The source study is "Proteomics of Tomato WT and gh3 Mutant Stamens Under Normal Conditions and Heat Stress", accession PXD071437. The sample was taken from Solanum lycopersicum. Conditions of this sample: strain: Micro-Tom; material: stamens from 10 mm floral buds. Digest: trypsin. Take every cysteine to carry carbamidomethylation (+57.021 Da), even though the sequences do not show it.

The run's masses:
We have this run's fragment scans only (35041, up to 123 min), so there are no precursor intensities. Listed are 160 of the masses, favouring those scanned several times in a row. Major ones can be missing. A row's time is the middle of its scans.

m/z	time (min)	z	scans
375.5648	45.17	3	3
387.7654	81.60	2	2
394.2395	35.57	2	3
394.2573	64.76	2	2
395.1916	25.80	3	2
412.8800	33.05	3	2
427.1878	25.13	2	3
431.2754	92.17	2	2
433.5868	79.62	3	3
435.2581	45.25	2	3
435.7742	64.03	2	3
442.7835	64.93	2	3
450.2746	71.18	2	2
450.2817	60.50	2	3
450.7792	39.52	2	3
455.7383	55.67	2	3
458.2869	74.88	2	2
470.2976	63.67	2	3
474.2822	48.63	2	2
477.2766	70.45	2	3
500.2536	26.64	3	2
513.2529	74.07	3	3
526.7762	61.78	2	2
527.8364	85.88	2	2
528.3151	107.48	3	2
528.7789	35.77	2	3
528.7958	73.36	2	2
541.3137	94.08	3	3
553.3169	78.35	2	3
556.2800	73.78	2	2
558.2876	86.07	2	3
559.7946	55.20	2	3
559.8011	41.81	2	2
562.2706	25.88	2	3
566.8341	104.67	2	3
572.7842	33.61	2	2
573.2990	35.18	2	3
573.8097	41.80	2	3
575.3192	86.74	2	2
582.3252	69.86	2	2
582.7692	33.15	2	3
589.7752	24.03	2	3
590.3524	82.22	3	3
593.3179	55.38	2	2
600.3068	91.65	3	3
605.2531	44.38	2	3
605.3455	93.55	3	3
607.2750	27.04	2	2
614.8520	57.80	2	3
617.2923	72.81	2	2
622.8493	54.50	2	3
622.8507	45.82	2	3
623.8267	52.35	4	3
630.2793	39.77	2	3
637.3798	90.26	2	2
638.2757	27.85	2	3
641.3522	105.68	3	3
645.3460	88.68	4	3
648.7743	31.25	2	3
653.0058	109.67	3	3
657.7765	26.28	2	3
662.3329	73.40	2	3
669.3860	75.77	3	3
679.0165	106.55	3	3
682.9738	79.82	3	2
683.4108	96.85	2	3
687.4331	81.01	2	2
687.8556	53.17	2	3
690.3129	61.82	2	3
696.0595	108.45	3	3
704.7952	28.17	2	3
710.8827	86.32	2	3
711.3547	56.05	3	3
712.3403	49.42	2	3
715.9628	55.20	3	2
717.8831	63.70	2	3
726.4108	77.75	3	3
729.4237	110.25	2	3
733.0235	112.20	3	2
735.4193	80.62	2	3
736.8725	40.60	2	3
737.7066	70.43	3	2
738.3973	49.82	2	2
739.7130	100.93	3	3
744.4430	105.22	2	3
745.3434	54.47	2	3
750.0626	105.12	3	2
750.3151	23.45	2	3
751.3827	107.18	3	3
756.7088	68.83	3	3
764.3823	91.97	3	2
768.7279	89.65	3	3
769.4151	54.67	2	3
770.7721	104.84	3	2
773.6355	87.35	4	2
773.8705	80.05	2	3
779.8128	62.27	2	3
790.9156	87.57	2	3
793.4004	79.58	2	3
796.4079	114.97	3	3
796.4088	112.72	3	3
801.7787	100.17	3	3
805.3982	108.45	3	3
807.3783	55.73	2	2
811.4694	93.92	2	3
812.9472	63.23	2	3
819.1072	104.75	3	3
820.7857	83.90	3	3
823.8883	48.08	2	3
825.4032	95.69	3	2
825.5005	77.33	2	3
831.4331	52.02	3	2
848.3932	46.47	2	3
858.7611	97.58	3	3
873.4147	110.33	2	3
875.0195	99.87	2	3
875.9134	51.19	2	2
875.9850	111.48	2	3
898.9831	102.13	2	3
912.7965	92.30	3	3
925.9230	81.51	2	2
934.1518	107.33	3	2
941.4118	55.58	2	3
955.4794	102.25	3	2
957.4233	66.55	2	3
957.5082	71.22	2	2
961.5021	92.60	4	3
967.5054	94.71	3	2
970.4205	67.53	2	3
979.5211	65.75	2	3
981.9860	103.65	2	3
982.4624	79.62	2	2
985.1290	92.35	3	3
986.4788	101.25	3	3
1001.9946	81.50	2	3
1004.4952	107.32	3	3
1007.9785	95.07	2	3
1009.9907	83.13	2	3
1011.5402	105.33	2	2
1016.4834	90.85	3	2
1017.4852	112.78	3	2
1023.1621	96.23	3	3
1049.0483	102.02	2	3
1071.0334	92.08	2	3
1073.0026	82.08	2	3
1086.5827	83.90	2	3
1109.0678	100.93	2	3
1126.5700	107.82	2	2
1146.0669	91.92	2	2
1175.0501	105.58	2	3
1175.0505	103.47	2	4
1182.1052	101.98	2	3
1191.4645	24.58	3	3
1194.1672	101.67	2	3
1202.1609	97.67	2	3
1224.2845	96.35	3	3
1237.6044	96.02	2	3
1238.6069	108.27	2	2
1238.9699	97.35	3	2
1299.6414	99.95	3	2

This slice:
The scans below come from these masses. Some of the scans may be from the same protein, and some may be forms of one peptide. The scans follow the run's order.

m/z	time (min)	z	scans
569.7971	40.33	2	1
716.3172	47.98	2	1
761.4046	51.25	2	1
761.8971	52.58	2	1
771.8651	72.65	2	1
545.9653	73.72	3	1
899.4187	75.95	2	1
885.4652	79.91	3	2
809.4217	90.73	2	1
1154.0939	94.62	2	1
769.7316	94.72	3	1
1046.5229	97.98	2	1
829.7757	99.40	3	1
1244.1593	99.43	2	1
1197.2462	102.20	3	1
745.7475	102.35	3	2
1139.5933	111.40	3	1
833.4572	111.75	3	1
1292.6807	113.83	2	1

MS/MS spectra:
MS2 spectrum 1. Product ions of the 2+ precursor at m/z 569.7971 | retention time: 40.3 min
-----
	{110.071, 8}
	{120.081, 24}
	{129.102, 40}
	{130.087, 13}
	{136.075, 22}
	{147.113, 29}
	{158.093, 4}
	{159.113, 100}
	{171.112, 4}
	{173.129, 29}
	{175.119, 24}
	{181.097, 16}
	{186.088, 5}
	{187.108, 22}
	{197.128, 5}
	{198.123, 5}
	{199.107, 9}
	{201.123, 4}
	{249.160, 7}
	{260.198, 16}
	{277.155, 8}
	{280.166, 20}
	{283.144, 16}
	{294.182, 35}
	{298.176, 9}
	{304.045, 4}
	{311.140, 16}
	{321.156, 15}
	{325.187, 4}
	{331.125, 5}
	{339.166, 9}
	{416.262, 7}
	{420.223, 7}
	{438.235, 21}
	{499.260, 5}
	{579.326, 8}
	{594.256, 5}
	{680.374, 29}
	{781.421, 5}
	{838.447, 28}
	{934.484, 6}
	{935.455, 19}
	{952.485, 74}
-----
Interpreted peaks:
* 175.119 = y1 +R
* 416.262 = y4 +AGL
* 579.326 = y5 +Y
* 680.374 = y6 +T
* 781.421 = y7 +T
* 838.447 = y8 +G
* 952.485 = y9 +N
* 187.108 = b2 +SV
* 158.093 = y1-NH3
* 935.455 = y9-NH3
* 159.113 = a2
* 171.112 = int. GL
* 136.075 = imm Y
Ranked matches: {"SVNGTTYAGLR": "confident"}

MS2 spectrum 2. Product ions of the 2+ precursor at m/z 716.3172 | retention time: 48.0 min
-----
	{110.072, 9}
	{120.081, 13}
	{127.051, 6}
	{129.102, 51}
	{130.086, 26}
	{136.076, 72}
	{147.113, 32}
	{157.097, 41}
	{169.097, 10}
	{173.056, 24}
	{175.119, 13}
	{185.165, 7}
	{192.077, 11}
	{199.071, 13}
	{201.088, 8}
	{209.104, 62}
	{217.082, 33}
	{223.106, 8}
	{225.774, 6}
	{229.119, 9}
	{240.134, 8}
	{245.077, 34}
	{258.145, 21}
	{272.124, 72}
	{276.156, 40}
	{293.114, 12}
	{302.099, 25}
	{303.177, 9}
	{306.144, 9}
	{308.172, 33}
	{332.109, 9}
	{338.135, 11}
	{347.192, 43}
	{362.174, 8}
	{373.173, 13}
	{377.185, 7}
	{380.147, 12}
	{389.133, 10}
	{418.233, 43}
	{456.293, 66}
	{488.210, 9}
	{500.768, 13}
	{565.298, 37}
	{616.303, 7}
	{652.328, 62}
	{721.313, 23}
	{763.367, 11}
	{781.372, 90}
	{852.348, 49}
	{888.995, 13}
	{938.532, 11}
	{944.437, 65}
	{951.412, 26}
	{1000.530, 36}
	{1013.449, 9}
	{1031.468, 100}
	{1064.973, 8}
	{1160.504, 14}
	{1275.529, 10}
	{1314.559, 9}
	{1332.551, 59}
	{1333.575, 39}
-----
Interpreted peaks:
* 147.113 = y1 +K
* 276.156 = y2 +E
* 347.192 = y3 +A
* 418.233 = y4 +A
* 565.298 = y5 +F
* 652.328 = y6 +S
* 781.372 = y7 +E
* 944.437 = y8 +Y
* 1031.468 = y9 +S
* 1160.504 = y10 +E
* 1275.529 = y11 +D
* 1332.551 = y12 +G
* 157.097 = b2 +VG
* 272.124 = b3 +D
* 130.086 = y1-NH3
* 258.145 = y2-H2O
* 763.367 = y7-H2O
* 1013.449 = y9-H2O
* 1314.559 = y12-H2O
* 129.102 = a2
* 173.056 = int. GD
* 199.071 = int. ES-H2O
* 201.088 = int. AE
* 217.082 = int. ES
* 245.077 = int. DE
* 293.114 = int. YE
* 302.099 = int. GDE
* 306.144 = int. SFA
* 332.109 = int. DES
* 380.147 = int. ESY
* 389.133 = int. GDES
* 120.081 = imm F
* 136.076 = imm Y
Ranked matches: {"VGDESYESFAAEK": "confident"}

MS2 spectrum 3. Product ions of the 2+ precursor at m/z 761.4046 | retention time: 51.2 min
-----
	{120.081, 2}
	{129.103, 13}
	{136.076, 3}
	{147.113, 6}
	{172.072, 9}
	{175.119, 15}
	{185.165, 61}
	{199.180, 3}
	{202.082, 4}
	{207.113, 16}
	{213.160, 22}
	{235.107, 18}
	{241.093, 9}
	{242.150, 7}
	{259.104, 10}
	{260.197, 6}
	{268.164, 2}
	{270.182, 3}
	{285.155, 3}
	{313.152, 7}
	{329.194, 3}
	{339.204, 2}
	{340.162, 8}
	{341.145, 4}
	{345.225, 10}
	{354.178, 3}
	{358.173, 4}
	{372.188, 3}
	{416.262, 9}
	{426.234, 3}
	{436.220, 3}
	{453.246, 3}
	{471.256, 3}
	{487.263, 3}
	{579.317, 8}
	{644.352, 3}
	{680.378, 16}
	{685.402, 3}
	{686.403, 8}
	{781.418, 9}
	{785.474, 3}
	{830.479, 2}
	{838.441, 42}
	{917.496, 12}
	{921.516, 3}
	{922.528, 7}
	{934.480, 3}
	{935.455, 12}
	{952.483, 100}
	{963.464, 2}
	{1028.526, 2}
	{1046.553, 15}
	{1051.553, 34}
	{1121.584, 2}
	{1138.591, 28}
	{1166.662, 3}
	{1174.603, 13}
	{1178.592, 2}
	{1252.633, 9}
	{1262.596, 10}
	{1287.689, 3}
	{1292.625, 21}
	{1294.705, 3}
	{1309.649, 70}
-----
Compared with scan 1, the neutral mass is about 383.21 Da heavier. Recurring here: that scan's y1, y4, y6, y7, y8 and y9.
Interpreted peaks:
* 175.119 = y1 +R
* 345.225 = y3 +GL
* 416.262 = y4 +A
* 680.378 = y6 +TY
* 781.418 = y7 +T
* 838.441 = y8 +G
* 952.483 = y9 +N
* 1051.553 = y10 +V
* 1138.591 = y11 +S
* 1252.633 = y12 +N
* 1309.649 = y13 +G
* 213.160 = b2 +VI
* 270.182 = b3 +G
* 471.256 = b5 +NS
* 934.480 = y9-H2O
* 935.455 = y9-NH3
* 1292.625 = y13-NH3
* 453.246 = b5-H2O
* 185.165 = a2
* 172.072 = int. GN
* 202.082 = int. NS
* 207.113 = int. YA-CO
* 235.107 = int. YA
* 241.093 = int. GNS-H2O
* 242.150 = int. AGL
* 259.104 = int. GNS
* 285.155 = int. IGN
* 358.173 = int. GNSV
* 372.188 = int. IGNS
* 136.076 = imm Y
Ranked matches: {"VIGNSVNGTTYAGLR": "confident"}

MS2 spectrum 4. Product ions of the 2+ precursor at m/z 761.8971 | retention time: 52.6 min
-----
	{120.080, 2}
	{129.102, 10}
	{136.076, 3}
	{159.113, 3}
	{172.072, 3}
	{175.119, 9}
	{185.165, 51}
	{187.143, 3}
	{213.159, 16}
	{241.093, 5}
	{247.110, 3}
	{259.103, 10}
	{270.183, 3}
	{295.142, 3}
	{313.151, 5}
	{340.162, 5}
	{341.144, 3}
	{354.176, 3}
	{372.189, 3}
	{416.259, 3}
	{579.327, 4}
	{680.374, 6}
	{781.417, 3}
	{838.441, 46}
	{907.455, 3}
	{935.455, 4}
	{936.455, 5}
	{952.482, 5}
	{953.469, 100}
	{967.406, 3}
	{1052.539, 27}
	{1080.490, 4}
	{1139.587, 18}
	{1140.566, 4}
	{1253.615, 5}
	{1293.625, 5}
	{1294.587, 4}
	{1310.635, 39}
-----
Compared with scan 3, the neutral mass is about 0.99 Da heavier. The peaks in common include scan 3's b2, b3, y1, y4, y6, y7 and y8. Shifted by that mass: that scan's y9 to 953.469, y10 to 1052.539, y12 to 1253.615, y13 to 1310.635.
Interpreted peaks:
* 175.119 = y1 +R
* 416.259 = y4 +AGL
* 579.327 = y5 +Y
* 680.374 = y6 +T
* 781.417 = y7 +T
* 838.441 = y8 +G
* 953.469 = y9 +N(+0.98)
* 1052.539 = y10 +V
* 1253.615 = y12 +NS
* 1310.635 = y13 +G
* 213.159 = b2 +VI
* 270.183 = b3 +G
* 935.455 = y9-H2O
* 936.455 = y9-NH3
* 1293.625 = y13-NH3
* 185.165 = a2
* 172.072 = int. GN
* 241.093 = int. GNS-H2O
* 259.103 = int. GNS
* 372.189 = int. IGNS
* 136.076 = imm Y
Ranked matches: {"VIGNSVN(+0.98)GTTYAGLR": "confident"}

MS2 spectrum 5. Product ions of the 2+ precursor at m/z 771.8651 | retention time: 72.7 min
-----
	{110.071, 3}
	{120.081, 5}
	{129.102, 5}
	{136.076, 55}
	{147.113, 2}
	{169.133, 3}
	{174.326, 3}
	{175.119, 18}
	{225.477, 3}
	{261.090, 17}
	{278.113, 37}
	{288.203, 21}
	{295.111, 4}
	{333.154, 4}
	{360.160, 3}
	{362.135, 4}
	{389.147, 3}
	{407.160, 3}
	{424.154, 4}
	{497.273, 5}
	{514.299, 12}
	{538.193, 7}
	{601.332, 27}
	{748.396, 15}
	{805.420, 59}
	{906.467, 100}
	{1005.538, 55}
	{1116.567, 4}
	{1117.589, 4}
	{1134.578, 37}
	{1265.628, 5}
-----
Interpreted peaks:
* 175.119 = y1 +R
* 288.203 = y2 +I
* 514.299 = y4 +PE
* 601.332 = y5 +S
* 748.396 = y6 +F
* 805.420 = y7 +G
* 906.467 = y8 +T
* 1005.538 = y9 +V
* 1134.578 = y10 +E
* 1265.628 = y11 +M
* 278.113 = b3 +GGY
* 538.193 = b5 +ME
* 497.273 = y4-NH3
* 1116.567 = y10-H2O
* 261.090 = int. ME
* 295.111 = int. YM
* 360.160 = int. MEV
* 424.154 = int. YME
* 120.081 = imm F
* 136.076 = imm Y
Ranked matches: {"GGYMEVTGFSPEIR": "confident"}

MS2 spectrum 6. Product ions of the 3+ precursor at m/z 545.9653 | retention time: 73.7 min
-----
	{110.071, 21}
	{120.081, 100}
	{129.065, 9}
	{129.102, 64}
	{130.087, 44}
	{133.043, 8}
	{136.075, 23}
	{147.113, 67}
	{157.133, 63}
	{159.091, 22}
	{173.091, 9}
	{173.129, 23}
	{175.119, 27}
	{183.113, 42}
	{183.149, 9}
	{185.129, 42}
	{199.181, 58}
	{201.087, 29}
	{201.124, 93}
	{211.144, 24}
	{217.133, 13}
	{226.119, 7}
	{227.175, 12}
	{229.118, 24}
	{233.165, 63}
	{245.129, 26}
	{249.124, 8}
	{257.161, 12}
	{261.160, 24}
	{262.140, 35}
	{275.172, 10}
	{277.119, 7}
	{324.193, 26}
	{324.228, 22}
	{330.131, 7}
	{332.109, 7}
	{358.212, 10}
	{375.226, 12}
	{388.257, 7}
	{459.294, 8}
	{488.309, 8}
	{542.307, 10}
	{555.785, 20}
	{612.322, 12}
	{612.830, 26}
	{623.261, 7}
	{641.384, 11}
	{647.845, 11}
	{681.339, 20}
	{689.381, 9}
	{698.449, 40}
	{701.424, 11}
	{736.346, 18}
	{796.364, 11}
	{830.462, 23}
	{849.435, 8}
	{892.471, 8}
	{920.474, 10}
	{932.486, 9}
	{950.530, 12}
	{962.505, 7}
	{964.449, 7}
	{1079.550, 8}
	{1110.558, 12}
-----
Interpreted peaks:
* 147.113 = y1 +K
* 262.140 = y2 +D
* 375.226 = y3 +L
* 488.309 = y4 +I
* 698.449 = y6 +PL
* 950.530 = y8 +DH
* 1110.558 = y9 +C
* 555.785 = y9++
* 612.322 = y10++ +L
* 647.845 = y11++ +A
* 229.118 = b2 +EV
* 129.102 = y1-H2O
* 130.087 = y1-NH3
* 324.193 = b3-H2O
* 201.124 = a2
* 324.228 = int. PLI
* 110.071 = imm H
* 133.043 = imm C(cam)
Ranked matches: {"EVLALCDHPLILDK": "confident"}

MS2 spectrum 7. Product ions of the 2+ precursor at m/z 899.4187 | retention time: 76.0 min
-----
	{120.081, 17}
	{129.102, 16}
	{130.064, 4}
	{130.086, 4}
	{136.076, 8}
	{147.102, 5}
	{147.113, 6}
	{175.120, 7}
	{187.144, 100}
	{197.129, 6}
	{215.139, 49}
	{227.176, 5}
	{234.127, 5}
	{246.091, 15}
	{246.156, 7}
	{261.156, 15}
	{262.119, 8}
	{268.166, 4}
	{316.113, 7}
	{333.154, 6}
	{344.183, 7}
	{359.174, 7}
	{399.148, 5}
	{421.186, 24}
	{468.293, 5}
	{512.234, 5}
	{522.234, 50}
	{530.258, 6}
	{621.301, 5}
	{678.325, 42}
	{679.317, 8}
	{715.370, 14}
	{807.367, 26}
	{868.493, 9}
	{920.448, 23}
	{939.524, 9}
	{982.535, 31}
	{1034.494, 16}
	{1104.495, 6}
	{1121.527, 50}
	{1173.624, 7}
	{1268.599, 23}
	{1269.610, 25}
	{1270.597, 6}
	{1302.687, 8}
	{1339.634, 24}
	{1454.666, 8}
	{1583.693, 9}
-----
Interpreted peaks:
* 147.113 = y1 +K
* 261.156 = y2 +N
* 421.186 = y3 +C
* 522.234 = y4 +T
* 621.301 = y5 +V
* 678.325 = y6 +G
* 807.367 = y7 +E
* 920.448 = y8 +L
* 1034.494 = y9 +N
* 1121.527 = y10 +S
* 1268.599 = y11 +F
* 1339.634 = y12 +A
* 1454.666 = y13 +D
* 1583.693 = y14 +E
* 215.139 = b2 +TL
* 344.183 = b3 +E
* 129.102 = y1-H2O
* 130.086 = y1-NH3
* 1104.495 = y10-NH3
* 197.129 = b2-H2O
* 512.234 = b5-H2O
* 187.144 = a2
* 316.113 = int. EDA
* 120.081 = imm F
* 1269.610 = y11 iso1
Ranked matches: {"TLEDAFSNLEGVTCNK": "confident"}

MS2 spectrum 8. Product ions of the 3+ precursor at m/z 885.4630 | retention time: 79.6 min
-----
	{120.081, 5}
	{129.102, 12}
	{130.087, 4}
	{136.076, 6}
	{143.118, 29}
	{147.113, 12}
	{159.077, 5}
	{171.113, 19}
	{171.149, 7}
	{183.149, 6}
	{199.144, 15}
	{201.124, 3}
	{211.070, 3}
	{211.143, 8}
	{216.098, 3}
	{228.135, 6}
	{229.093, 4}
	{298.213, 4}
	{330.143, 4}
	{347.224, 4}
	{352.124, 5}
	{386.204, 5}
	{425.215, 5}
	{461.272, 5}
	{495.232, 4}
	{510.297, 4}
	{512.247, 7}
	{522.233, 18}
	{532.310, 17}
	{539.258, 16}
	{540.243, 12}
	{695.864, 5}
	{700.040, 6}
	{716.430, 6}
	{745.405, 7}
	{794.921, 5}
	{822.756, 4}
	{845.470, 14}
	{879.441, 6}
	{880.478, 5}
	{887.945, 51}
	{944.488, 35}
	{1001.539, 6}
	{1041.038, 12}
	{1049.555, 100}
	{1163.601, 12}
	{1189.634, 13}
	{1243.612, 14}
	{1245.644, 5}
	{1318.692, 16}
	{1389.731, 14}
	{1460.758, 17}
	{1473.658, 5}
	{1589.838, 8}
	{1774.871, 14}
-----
Interpreted peaks:
* 147.113 = y1 +K
* 347.224 = y3 +SL
* 461.272 = y4 +N
* 532.310 = y5 +A
* 716.430 = y7 +AI
* 845.470 = y8 +E
* 1189.634 = y11 +ESK
* 1318.692 = y12 +E
* 1389.731 = y13 +A
* 1460.758 = y14 +A
* 794.921 = y15++ +Q
* 1774.871 = y17 +GE
* 887.945 = y17++
* 944.488 = y18++ +L
* 1049.555 = y20++ +PL
* 1163.601 = y23++ +GGN
* 171.113 = b2 +GL
* 228.135 = b3 +G
* 386.204 = b5 +TG
* 880.478 = b10
* 129.102 = y1-H2O
* 130.087 = y1-NH3
* 1041.038 = y20-NH3++
* 425.215 = b6-H2O
* 539.258 = b7-H2O
* 540.243 = b7-NH3
* 1245.644 = b26-H2O++
* 143.118 = a2
* 159.077 = int. GT
* 183.149 = int. PL-CO
* 201.124 = int. SL
* 211.143 = int. PL
* 216.098 = int. GTG
* 229.093 = int. GGN
* 330.143 = int. TGGN
Ranked matches: {"GLGTGGNPLLGEQAAEESKEAIANSLK": "confident"}

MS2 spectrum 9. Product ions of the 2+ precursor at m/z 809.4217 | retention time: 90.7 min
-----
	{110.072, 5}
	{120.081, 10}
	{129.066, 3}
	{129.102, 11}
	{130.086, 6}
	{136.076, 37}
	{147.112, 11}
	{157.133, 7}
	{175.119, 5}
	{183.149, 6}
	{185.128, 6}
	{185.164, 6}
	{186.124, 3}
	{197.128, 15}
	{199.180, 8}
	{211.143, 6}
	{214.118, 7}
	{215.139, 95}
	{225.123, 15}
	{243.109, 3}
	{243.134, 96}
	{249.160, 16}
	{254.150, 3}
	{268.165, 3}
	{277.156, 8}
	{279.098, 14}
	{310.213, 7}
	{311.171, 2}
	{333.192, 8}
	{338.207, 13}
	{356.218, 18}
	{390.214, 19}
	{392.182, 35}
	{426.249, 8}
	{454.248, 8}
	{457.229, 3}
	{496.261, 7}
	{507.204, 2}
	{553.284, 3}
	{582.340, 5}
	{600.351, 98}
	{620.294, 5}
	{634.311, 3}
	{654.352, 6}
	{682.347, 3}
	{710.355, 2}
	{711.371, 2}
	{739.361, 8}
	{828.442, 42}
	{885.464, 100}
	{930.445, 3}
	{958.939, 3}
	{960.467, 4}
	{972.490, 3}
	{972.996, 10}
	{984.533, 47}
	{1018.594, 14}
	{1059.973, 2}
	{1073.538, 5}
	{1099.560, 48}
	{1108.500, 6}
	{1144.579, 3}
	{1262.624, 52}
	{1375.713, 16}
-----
Interpreted peaks:
* 147.112 = y1 +K
* 333.192 = y2 +W
* 390.214 = y3 +G
* 600.351 = y5 +PL
* 828.442 = y7 +PM
* 885.464 = y8 +G
* 984.533 = y9 +V
* 1099.560 = y10 +D
* 1262.624 = y11 +Y
* 1375.713 = y12 +I
* 243.134 = b2 +EI
* 356.218 = b3 +I
* 634.311 = b5 +YD
* 129.102 = y1-H2O
* 130.086 = y1-NH3
* 225.123 = b2-H2O
* 338.207 = b3-H2O
* 215.139 = a2
* 183.149 = int. PL-CO
* 211.143 = int. PL
* 249.160 = int. IY-CO
* 254.150 = int. VGP
* 268.165 = int. PLG
* 277.156 = int. IY
* 279.098 = int. YD
* 392.182 = int. IYD
* 454.248 = int. PLGW
* 496.261 = int. PMPLG
* 136.076 = imm Y
Ranked matches: {"EIIYDVGPMPLGWK": "confident"}

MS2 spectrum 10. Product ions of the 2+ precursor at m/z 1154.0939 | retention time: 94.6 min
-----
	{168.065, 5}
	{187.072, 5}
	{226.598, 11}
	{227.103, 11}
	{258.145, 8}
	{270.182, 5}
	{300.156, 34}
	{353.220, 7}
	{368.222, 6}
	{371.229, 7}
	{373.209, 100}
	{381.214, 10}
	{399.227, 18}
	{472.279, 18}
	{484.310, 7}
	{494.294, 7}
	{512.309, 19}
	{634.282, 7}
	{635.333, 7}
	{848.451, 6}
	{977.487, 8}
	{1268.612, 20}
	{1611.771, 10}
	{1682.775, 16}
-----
Interpreted peaks:
* 373.209 = y3 +PEK
* 472.279 = y4 +V
* 635.333 = y5 +Y
* 848.451 = y7 +NV
* 977.487 = y8 +E
* 1268.612 = y10 +YQ
* 1611.771 = y13 +DEV
* 1682.775 = y14 +A
* 187.072 = b2 +EG
* 300.156 = b3 +L
* 399.227 = b4 +V
* 512.309 = b5 +L
* 258.145 = y2-H2O
* 381.214 = b4-H2O
* 494.294 = b5-H2O
* 371.229 = a4
* 484.310 = a5
* 227.103 = int. PE
* 270.182 = int. GLV
Ranked matches: {"EGLVLLADEVYQENVYVPEK": "confident"}

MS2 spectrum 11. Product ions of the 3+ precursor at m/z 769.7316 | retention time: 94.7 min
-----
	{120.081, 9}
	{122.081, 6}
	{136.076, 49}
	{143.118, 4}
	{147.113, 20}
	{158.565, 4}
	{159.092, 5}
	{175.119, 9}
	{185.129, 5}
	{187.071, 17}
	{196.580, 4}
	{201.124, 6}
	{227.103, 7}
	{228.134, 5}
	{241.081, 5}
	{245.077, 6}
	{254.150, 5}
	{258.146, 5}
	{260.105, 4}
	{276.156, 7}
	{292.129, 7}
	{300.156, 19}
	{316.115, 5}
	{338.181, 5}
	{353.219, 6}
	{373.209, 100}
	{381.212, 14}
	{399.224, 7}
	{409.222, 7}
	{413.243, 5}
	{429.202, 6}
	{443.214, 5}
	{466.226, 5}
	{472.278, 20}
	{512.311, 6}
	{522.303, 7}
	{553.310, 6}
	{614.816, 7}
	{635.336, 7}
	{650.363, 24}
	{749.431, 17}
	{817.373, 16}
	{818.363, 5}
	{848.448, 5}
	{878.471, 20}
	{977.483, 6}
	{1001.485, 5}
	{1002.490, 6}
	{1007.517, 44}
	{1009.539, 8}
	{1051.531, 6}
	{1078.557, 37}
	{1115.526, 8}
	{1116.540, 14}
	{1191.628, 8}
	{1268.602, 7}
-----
The same neutral mass as scan 10, in a different charge state and at about the same time. The peaks in common include that scan's b4, b5, y3, y4, y5, y7, y8 and y10.
Interpreted peaks:
* 147.113 = y1 +K
* 276.156 = y2 +E
* 373.209 = y3 +P
* 472.278 = y4 +V
* 635.336 = y5 +Y
* 848.448 = y7 +NV
* 977.483 = y8 +E
* 1268.602 = y10 +YQ
* 187.071 = b2 +EG
* 300.156 = b3 +L
* 399.224 = b4 +V
* 512.311 = b5 +L
* 258.146 = y2-H2O
* 381.212 = b4-H2O
* 185.129 = int. LA
* 227.103 = int. PE
* 245.077 = int. DE
* 292.129 = int. YQ
* 316.115 = int. ADE
* 413.243 = int. LLAD
* 136.076 = imm Y
Ranked matches: {"EGLVLLADEVYQENVYVPEK": "confident"}

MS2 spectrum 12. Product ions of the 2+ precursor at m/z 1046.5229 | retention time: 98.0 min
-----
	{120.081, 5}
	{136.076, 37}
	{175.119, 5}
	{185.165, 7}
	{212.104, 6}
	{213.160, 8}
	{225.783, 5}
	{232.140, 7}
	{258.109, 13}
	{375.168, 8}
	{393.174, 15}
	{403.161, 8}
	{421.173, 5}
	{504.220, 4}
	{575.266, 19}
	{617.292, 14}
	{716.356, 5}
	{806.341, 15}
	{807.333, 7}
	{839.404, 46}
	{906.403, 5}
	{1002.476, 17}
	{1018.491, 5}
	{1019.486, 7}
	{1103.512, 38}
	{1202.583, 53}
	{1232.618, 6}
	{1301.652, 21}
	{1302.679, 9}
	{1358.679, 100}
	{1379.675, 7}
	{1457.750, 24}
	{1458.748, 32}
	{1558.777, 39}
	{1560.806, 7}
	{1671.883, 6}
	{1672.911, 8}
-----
Interpreted peaks:
* 175.119 = y1 +R
* 232.140 = y2 +G
* 839.404 = y7
* 1002.476 = y8 +Y
* 1103.512 = y9 +T
* 1202.583 = y10 +V
* 1301.652 = y11 +V
* 1358.679 = y12 +G
* 1457.750 = y13 +V
* 1558.777 = y14 +T
* 1671.883 = y15 +L
* 258.109 = b3 +EAG
* 421.173 = b4 +Y
* 403.161 = b4-H2O
* 617.292 = b6-H2O
* 716.356 = b7-H2O
* 120.081 = imm F
* 136.076 = imm Y
* 1458.748 = y13 iso1
Ranked matches: {"EAGYLTVGVVTYPFSFEGR": "confident"}

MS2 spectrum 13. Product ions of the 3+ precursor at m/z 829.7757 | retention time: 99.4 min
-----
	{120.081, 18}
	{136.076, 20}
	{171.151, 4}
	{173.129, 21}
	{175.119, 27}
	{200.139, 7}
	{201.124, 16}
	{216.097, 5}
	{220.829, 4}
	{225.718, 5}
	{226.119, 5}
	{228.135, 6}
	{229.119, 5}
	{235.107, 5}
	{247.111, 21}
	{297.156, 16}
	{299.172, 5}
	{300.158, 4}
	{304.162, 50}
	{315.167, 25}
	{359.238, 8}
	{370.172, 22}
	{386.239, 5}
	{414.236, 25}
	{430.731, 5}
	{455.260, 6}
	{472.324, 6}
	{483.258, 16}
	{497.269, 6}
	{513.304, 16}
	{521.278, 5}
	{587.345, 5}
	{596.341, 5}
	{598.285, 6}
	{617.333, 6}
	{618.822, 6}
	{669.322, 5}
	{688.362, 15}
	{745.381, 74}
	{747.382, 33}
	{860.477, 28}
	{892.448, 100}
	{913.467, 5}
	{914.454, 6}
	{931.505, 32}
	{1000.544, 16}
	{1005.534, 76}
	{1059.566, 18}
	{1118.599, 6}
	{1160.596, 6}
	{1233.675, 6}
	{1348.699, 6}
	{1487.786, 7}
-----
Interpreted peaks:
* 175.119 = y1 +R
* 304.162 = y2 +E
* 617.333 = y5 +VVD
* 688.362 = y6 +A
* 745.381 = y7 +G
* 892.448 = y8 +F
* 1005.534 = y9 +I
* 1487.786 = y14
* 315.167 = b3 +VSQ
* 414.236 = b4 +V
* 513.304 = b5 +V
* 1000.544 = b10
* 300.158 = y5-H2O++
* 297.156 = b3-H2O
* 596.341 = b6-H2O
* 386.239 = a4
* 173.129 = int. VT-CO
* 200.139 = int. QV-CO
* 201.124 = int. VT
* 216.097 = int. SQ
* 228.135 = int. QV
* 299.172 = int. ANI
* 370.172 = int. PSAN
* 483.258 = int. PSANI
* 120.081 = imm F
Ranked matches: {"VSQVVTSLADPSANIIFGAVVDER": "confident"}
Likely interfering peptide: FSYGEPMTVESTTQALCDLALR (3+), giving b2 235.107, y3 359.238, y4 472.324, y6 747.382, y8 931.505, y9 1059.566

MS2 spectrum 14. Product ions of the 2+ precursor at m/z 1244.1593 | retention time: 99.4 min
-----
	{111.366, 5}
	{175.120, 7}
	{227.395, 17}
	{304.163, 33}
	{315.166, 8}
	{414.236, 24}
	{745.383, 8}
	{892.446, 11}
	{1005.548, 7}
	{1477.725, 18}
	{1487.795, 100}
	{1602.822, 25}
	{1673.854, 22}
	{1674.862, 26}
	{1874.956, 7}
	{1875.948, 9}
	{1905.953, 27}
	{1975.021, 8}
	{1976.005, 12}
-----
The same neutral mass as scan 13, at another charge and at about the same time. Recurring here: scan 13's b3, b4, y1, y2, y7, y8, y9 and y14.
Interpreted peaks:
* 175.120 = y1 +R
* 304.163 = y2 +E
* 745.383 = y7
* 892.446 = y8 +F
* 1005.548 = y9 +I
* 1487.795 = y14
* 1602.822 = y15 +D
* 1673.854 = y16 +A
* 1975.021 = y19 +TSL
* 315.166 = b3 +VSQ
* 414.236 = b4 +V
* 1674.862 = y16 iso1
Ranked matches: {"VSQVVTSLADPSANIIFGAVVDER": "probable"}

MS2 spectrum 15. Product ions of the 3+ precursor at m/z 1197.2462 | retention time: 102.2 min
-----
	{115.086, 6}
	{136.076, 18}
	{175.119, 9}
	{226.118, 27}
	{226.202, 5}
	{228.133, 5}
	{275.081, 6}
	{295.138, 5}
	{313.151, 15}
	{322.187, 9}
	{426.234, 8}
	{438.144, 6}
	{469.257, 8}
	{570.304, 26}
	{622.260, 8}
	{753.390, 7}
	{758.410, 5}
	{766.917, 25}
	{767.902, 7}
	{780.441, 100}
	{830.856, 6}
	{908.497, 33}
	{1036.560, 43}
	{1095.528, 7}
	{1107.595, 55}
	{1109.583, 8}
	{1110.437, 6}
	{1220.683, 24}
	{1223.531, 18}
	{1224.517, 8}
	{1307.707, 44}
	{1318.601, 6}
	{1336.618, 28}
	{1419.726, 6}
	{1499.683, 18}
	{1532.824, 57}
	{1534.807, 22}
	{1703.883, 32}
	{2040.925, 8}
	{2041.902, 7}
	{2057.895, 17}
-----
Interpreted peaks:
* 175.119 = y1 +R
* 322.187 = y2 +F
* 469.257 = y3 +F
* 570.304 = y4 +T
* 780.441 = y6 +PI
* 908.497 = y7 +Q
* 1036.560 = y8 +Q
* 1107.595 = y9 +A
* 1220.683 = y10 +L
* 1307.707 = y11 +S
* 1532.824 = y13 +PQ
* 766.917 = y13++
* 1703.883 = y15 +GN
* 622.260 = b6
* 1110.437 = b10
* 1223.531 = b11 +I
* 1336.618 = b12 +L
* 1499.683 = b13 +Y
* 2057.895 = b18
* 758.410 = y13-NH3++
* 1318.601 = b12-H2O
* 313.151 = a3
* 226.118 = int. PQ
* 228.133 = int. NI
* 275.081 = int. CN
* 426.234 = int. PQSL
* 438.144 = int. YCN
* 136.076 = imm Y
Ranked matches: {"ENPGSHPFDEILYCNIGNPQSLAQQPITFFR": "confident"}

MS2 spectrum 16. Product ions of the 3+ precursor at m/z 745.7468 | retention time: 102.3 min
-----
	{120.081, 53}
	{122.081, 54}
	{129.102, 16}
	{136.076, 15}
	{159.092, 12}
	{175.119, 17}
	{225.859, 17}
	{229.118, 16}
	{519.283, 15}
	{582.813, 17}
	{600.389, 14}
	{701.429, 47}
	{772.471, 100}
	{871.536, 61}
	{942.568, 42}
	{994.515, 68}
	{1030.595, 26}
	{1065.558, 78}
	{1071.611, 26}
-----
Interpreted peaks:
* 175.119 = y1 +R
* 600.389 = y5
* 701.429 = y6 +T
* 772.471 = y7 +A
* 871.536 = y8 +V
* 942.568 = y9 +A
* 1071.611 = y10 +E
* 994.515 = b11
* 1065.558 = b12 +A
* 582.813 = b13++ +V
* 229.118 = int. VE
Ranked matches: {"SMVGHLLGAAGAVEAVATIQAIR": "probable"}

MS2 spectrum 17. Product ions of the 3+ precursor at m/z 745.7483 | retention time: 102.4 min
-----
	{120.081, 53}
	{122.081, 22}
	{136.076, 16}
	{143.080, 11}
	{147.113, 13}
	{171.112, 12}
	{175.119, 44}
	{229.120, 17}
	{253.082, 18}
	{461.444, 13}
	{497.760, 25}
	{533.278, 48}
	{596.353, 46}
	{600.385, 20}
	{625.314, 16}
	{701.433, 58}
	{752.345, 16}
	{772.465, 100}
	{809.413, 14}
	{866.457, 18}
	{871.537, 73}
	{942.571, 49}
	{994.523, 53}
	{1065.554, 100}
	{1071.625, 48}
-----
The same precursor as scan 16 and at about the same time. The peaks in common include that scan's b12, y1, y5, y6, y7, y8, y9 and y10.
Interpreted peaks:
* 175.119 = y1 +R
* 600.385 = y5
* 701.433 = y6 +T
* 772.465 = y7 +A
* 871.537 = y8 +V
* 942.571 = y9 +A
* 1071.625 = y10 +E
* 625.314 = b6
* 866.457 = b9 +LGA
* 994.523 = b11 +AG
* 497.760 = b11++
* 1065.554 = b12 +A
* 533.278 = b12++
* 143.080 = int. AA
* 171.112 = int. LG
* 229.120 = int. VE
Ranked matches: {"SMVGHLLGAAGAVEAVATIQAIR": "confident"}

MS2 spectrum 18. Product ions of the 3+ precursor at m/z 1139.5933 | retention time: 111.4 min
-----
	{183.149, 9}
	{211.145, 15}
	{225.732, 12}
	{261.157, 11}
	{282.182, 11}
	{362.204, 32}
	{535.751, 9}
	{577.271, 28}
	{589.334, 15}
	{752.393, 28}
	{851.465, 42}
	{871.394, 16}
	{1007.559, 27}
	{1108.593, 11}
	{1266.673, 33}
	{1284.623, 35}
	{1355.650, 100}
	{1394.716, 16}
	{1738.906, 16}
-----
Interpreted peaks:
* 261.157 = y3 +GGK
* 362.204 = y4 +T
* 589.334 = y6 +NI
* 752.393 = y7 +Y
* 851.465 = y8 +V
* 1007.559 = y10 +GV
* 1108.593 = y11 +T
* 1266.673 = y13 +SA
* 1394.716 = y14 +Q
* 1738.906 = y18
* 871.394 = b8
* 535.751 = b10++ +QA
* 1284.623 = b12 +TL
* 1355.650 = b13 +A
* 577.271 = b11-H2O++
* 183.149 = int. PL-CO
* 211.145 = int. PL
* 282.182 = int. LAP
Ranked matches: {"NRAEEAAEQATLAPLIGSSIQSATGVVYNITGGK": "probable"}

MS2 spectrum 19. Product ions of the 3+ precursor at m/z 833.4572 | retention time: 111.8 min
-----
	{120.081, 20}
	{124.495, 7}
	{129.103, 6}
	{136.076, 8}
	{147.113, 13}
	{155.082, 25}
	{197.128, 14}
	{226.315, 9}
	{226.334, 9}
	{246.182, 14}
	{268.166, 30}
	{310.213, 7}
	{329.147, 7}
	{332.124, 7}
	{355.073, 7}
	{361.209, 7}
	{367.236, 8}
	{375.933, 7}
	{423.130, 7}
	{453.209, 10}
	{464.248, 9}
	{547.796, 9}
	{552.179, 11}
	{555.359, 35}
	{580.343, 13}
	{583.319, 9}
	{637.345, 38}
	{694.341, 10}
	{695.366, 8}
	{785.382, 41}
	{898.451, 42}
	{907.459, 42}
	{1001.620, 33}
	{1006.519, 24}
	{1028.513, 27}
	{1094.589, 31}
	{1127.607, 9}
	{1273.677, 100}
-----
Interpreted peaks:
* 147.113 = y1 +K
* 246.182 = y2 +V
* 361.209 = y3 +D
* 694.341 = y6 +DFA
* 907.459 = y8 +NV
* 1006.519 = y9 +V
* 1273.677 = y12 +PGL
* 637.345 = y12++
* 583.319 = b6
* 785.382 = b8 +SD
* 898.451 = b9 +I
* 129.103 = y1-H2O
* 453.209 = b5-NH3
* 1094.589 = b11-H2O
* 155.082 = int. PG
* 268.166 = int. IPG
* 329.147 = int. NVD
* 367.236 = int. PGLV
* 580.343 = int. PGLVNV
* 120.081 = imm F
Ranked matches: {"QGVQGISDIITIPGLVNVDFADVK": "probable"}

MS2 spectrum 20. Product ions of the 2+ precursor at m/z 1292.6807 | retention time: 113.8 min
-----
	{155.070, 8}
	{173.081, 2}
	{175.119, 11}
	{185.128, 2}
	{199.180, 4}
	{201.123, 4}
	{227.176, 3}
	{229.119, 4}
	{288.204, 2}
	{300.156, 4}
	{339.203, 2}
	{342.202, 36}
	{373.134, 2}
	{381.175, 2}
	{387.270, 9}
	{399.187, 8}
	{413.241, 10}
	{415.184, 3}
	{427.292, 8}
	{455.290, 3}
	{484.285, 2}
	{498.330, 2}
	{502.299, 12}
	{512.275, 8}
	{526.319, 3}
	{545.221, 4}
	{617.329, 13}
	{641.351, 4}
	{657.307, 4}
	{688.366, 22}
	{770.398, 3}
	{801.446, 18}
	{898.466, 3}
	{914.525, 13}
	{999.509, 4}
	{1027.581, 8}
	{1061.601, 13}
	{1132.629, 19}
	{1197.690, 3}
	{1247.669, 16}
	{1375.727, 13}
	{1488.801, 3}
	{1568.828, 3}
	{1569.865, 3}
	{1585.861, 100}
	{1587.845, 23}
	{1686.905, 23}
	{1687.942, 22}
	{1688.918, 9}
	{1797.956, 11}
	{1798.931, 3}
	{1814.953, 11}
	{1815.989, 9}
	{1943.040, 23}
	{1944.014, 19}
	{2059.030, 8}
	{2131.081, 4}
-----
Interpreted peaks:
* 175.119 = y1 +R
* 288.204 = y2 +L
* 387.270 = y3 +V
* 502.299 = y4 +D
* 617.329 = y5 +D
* 688.366 = y6 +A
* 801.446 = y7 +L
* 914.525 = y8 +L
* 1061.601 = y9 +F
* 1132.629 = y10 +A
* 1247.669 = y11 +D
* 1375.727 = y12 +Q
* 1488.801 = y13 +L
* 1585.861 = y14 +P
* 1686.905 = y15 +T
* 1814.953 = y16 +Q
* 1944.014 = y17 +E
* 2059.030 = y18 +D
* 227.176 = b2 +LL
* 342.202 = b3 +D
* 455.290 = b4 +I
* 526.319 = b5 +A
* 641.351 = b6 +D
* 770.398 = b7 +E
* 898.466 = b8 +Q
* 999.509 = b9 +T
* 484.285 = y4-H2O
* 1568.828 = y14-NH3
* 1797.956 = y16-NH3
* 199.180 = a2
* 427.292 = a4
* 498.330 = a5
* 185.128 = int. IA
* 201.123 = int. LD-CO
* 229.119 = int. LD
* 300.156 = int. DIA
* 339.203 = int. PLQ
* 373.134 = int. DEQ
* 413.241 = int. LDIA
* 415.184 = int. DIAD
Ranked matches: {"LLDIADEQTPLQDAFLLADDVLR": "confident"}

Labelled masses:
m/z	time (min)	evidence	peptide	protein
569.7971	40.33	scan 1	SVNGTTYAGLR	ADH12A1
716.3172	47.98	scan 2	VGDESYESFAAEK	alanine transaminase (A0A3Q7FWB5)
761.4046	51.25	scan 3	VIGNSVNGTTYAGLR	ADH12A1
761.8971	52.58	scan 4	VIGNSVN(+0.98)GTTYAGLR	ADH12A1
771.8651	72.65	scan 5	GGYMEVTGFSPEIR	alanine transaminase (A0A3Q7FWB5)
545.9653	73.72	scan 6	EVLALCDHPLILDK	alanine transaminase (A0A3Q7FWB5)
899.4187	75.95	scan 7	TLEDAFSNLEGVTCNK	alanine transaminase (A0A3Q7FWB5)
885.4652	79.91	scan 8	GLGTGGNPLLGEQAAEESKEAIANSLK	FtsZ1
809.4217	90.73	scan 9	EIIYDVGPMPLGWK	ADH12A1
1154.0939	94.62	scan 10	EGLVLLADEVYQENVYVPEK	alanine transaminase (A0A3Q7FWB5)
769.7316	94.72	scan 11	EGLVLLADEVYQENVYVPEK	alanine transaminase (A0A3Q7FWB5)
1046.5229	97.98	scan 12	EAGYLTVGVVTYPFSFEGR	FtsZ1
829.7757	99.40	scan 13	VSQVVTSLADPSANIIFGAVVDER	FtsZ1
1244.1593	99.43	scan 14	VSQVVTSLADPSANIIFGAVVDER	FtsZ1
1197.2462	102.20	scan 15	ENPGSHPFDEILYCNIGNPQSLAQQPITFFR	alanine transaminase (A0A3Q7FWB5)
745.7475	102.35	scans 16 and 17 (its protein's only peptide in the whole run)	SMVGHLLGAAGAVEAVATIQAIR	Ketosynthase family 3 (KS3) domain-containing protein (A0A3Q7HBW7) (rests on one peptide)
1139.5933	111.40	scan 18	NRAEEAAEQATLAPLIGSSIQSATGVVYNITGGK	FtsZ1
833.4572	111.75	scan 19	QGVQGISDIITIPGLVNVDFADVK	FtsZ1
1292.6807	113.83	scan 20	LLDIADEQTPLQDAFLLADDVLR	FtsZ1

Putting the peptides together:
- Scans 1, 3, 4 and 9: 3 peptides of Aldehyde dehydrogenase domain-containing protein (ADH12A1, A0A3Q7H0W4). These scans cover residues 485-499 and 537-550 of its 555 residues.
- Scans 2, 5, 6, 7, 10, 11 and 15: 6 peptides of alanine transaminase (LOC101246035, A0A3Q7FWB5). These scans cover residues 131-175, 344-363, 402-415, 445-457 and 470-485 of its 575 residues.
- Scans 8, 12, 13, 14, 18, 19 and 20: 6 peptides of Plastid-dividing ring protein (FtsZ1, D3J5I7). These scans cover residues 119-145, 174-192, 220-266, 286-319 and 329-352 of its 419 residues.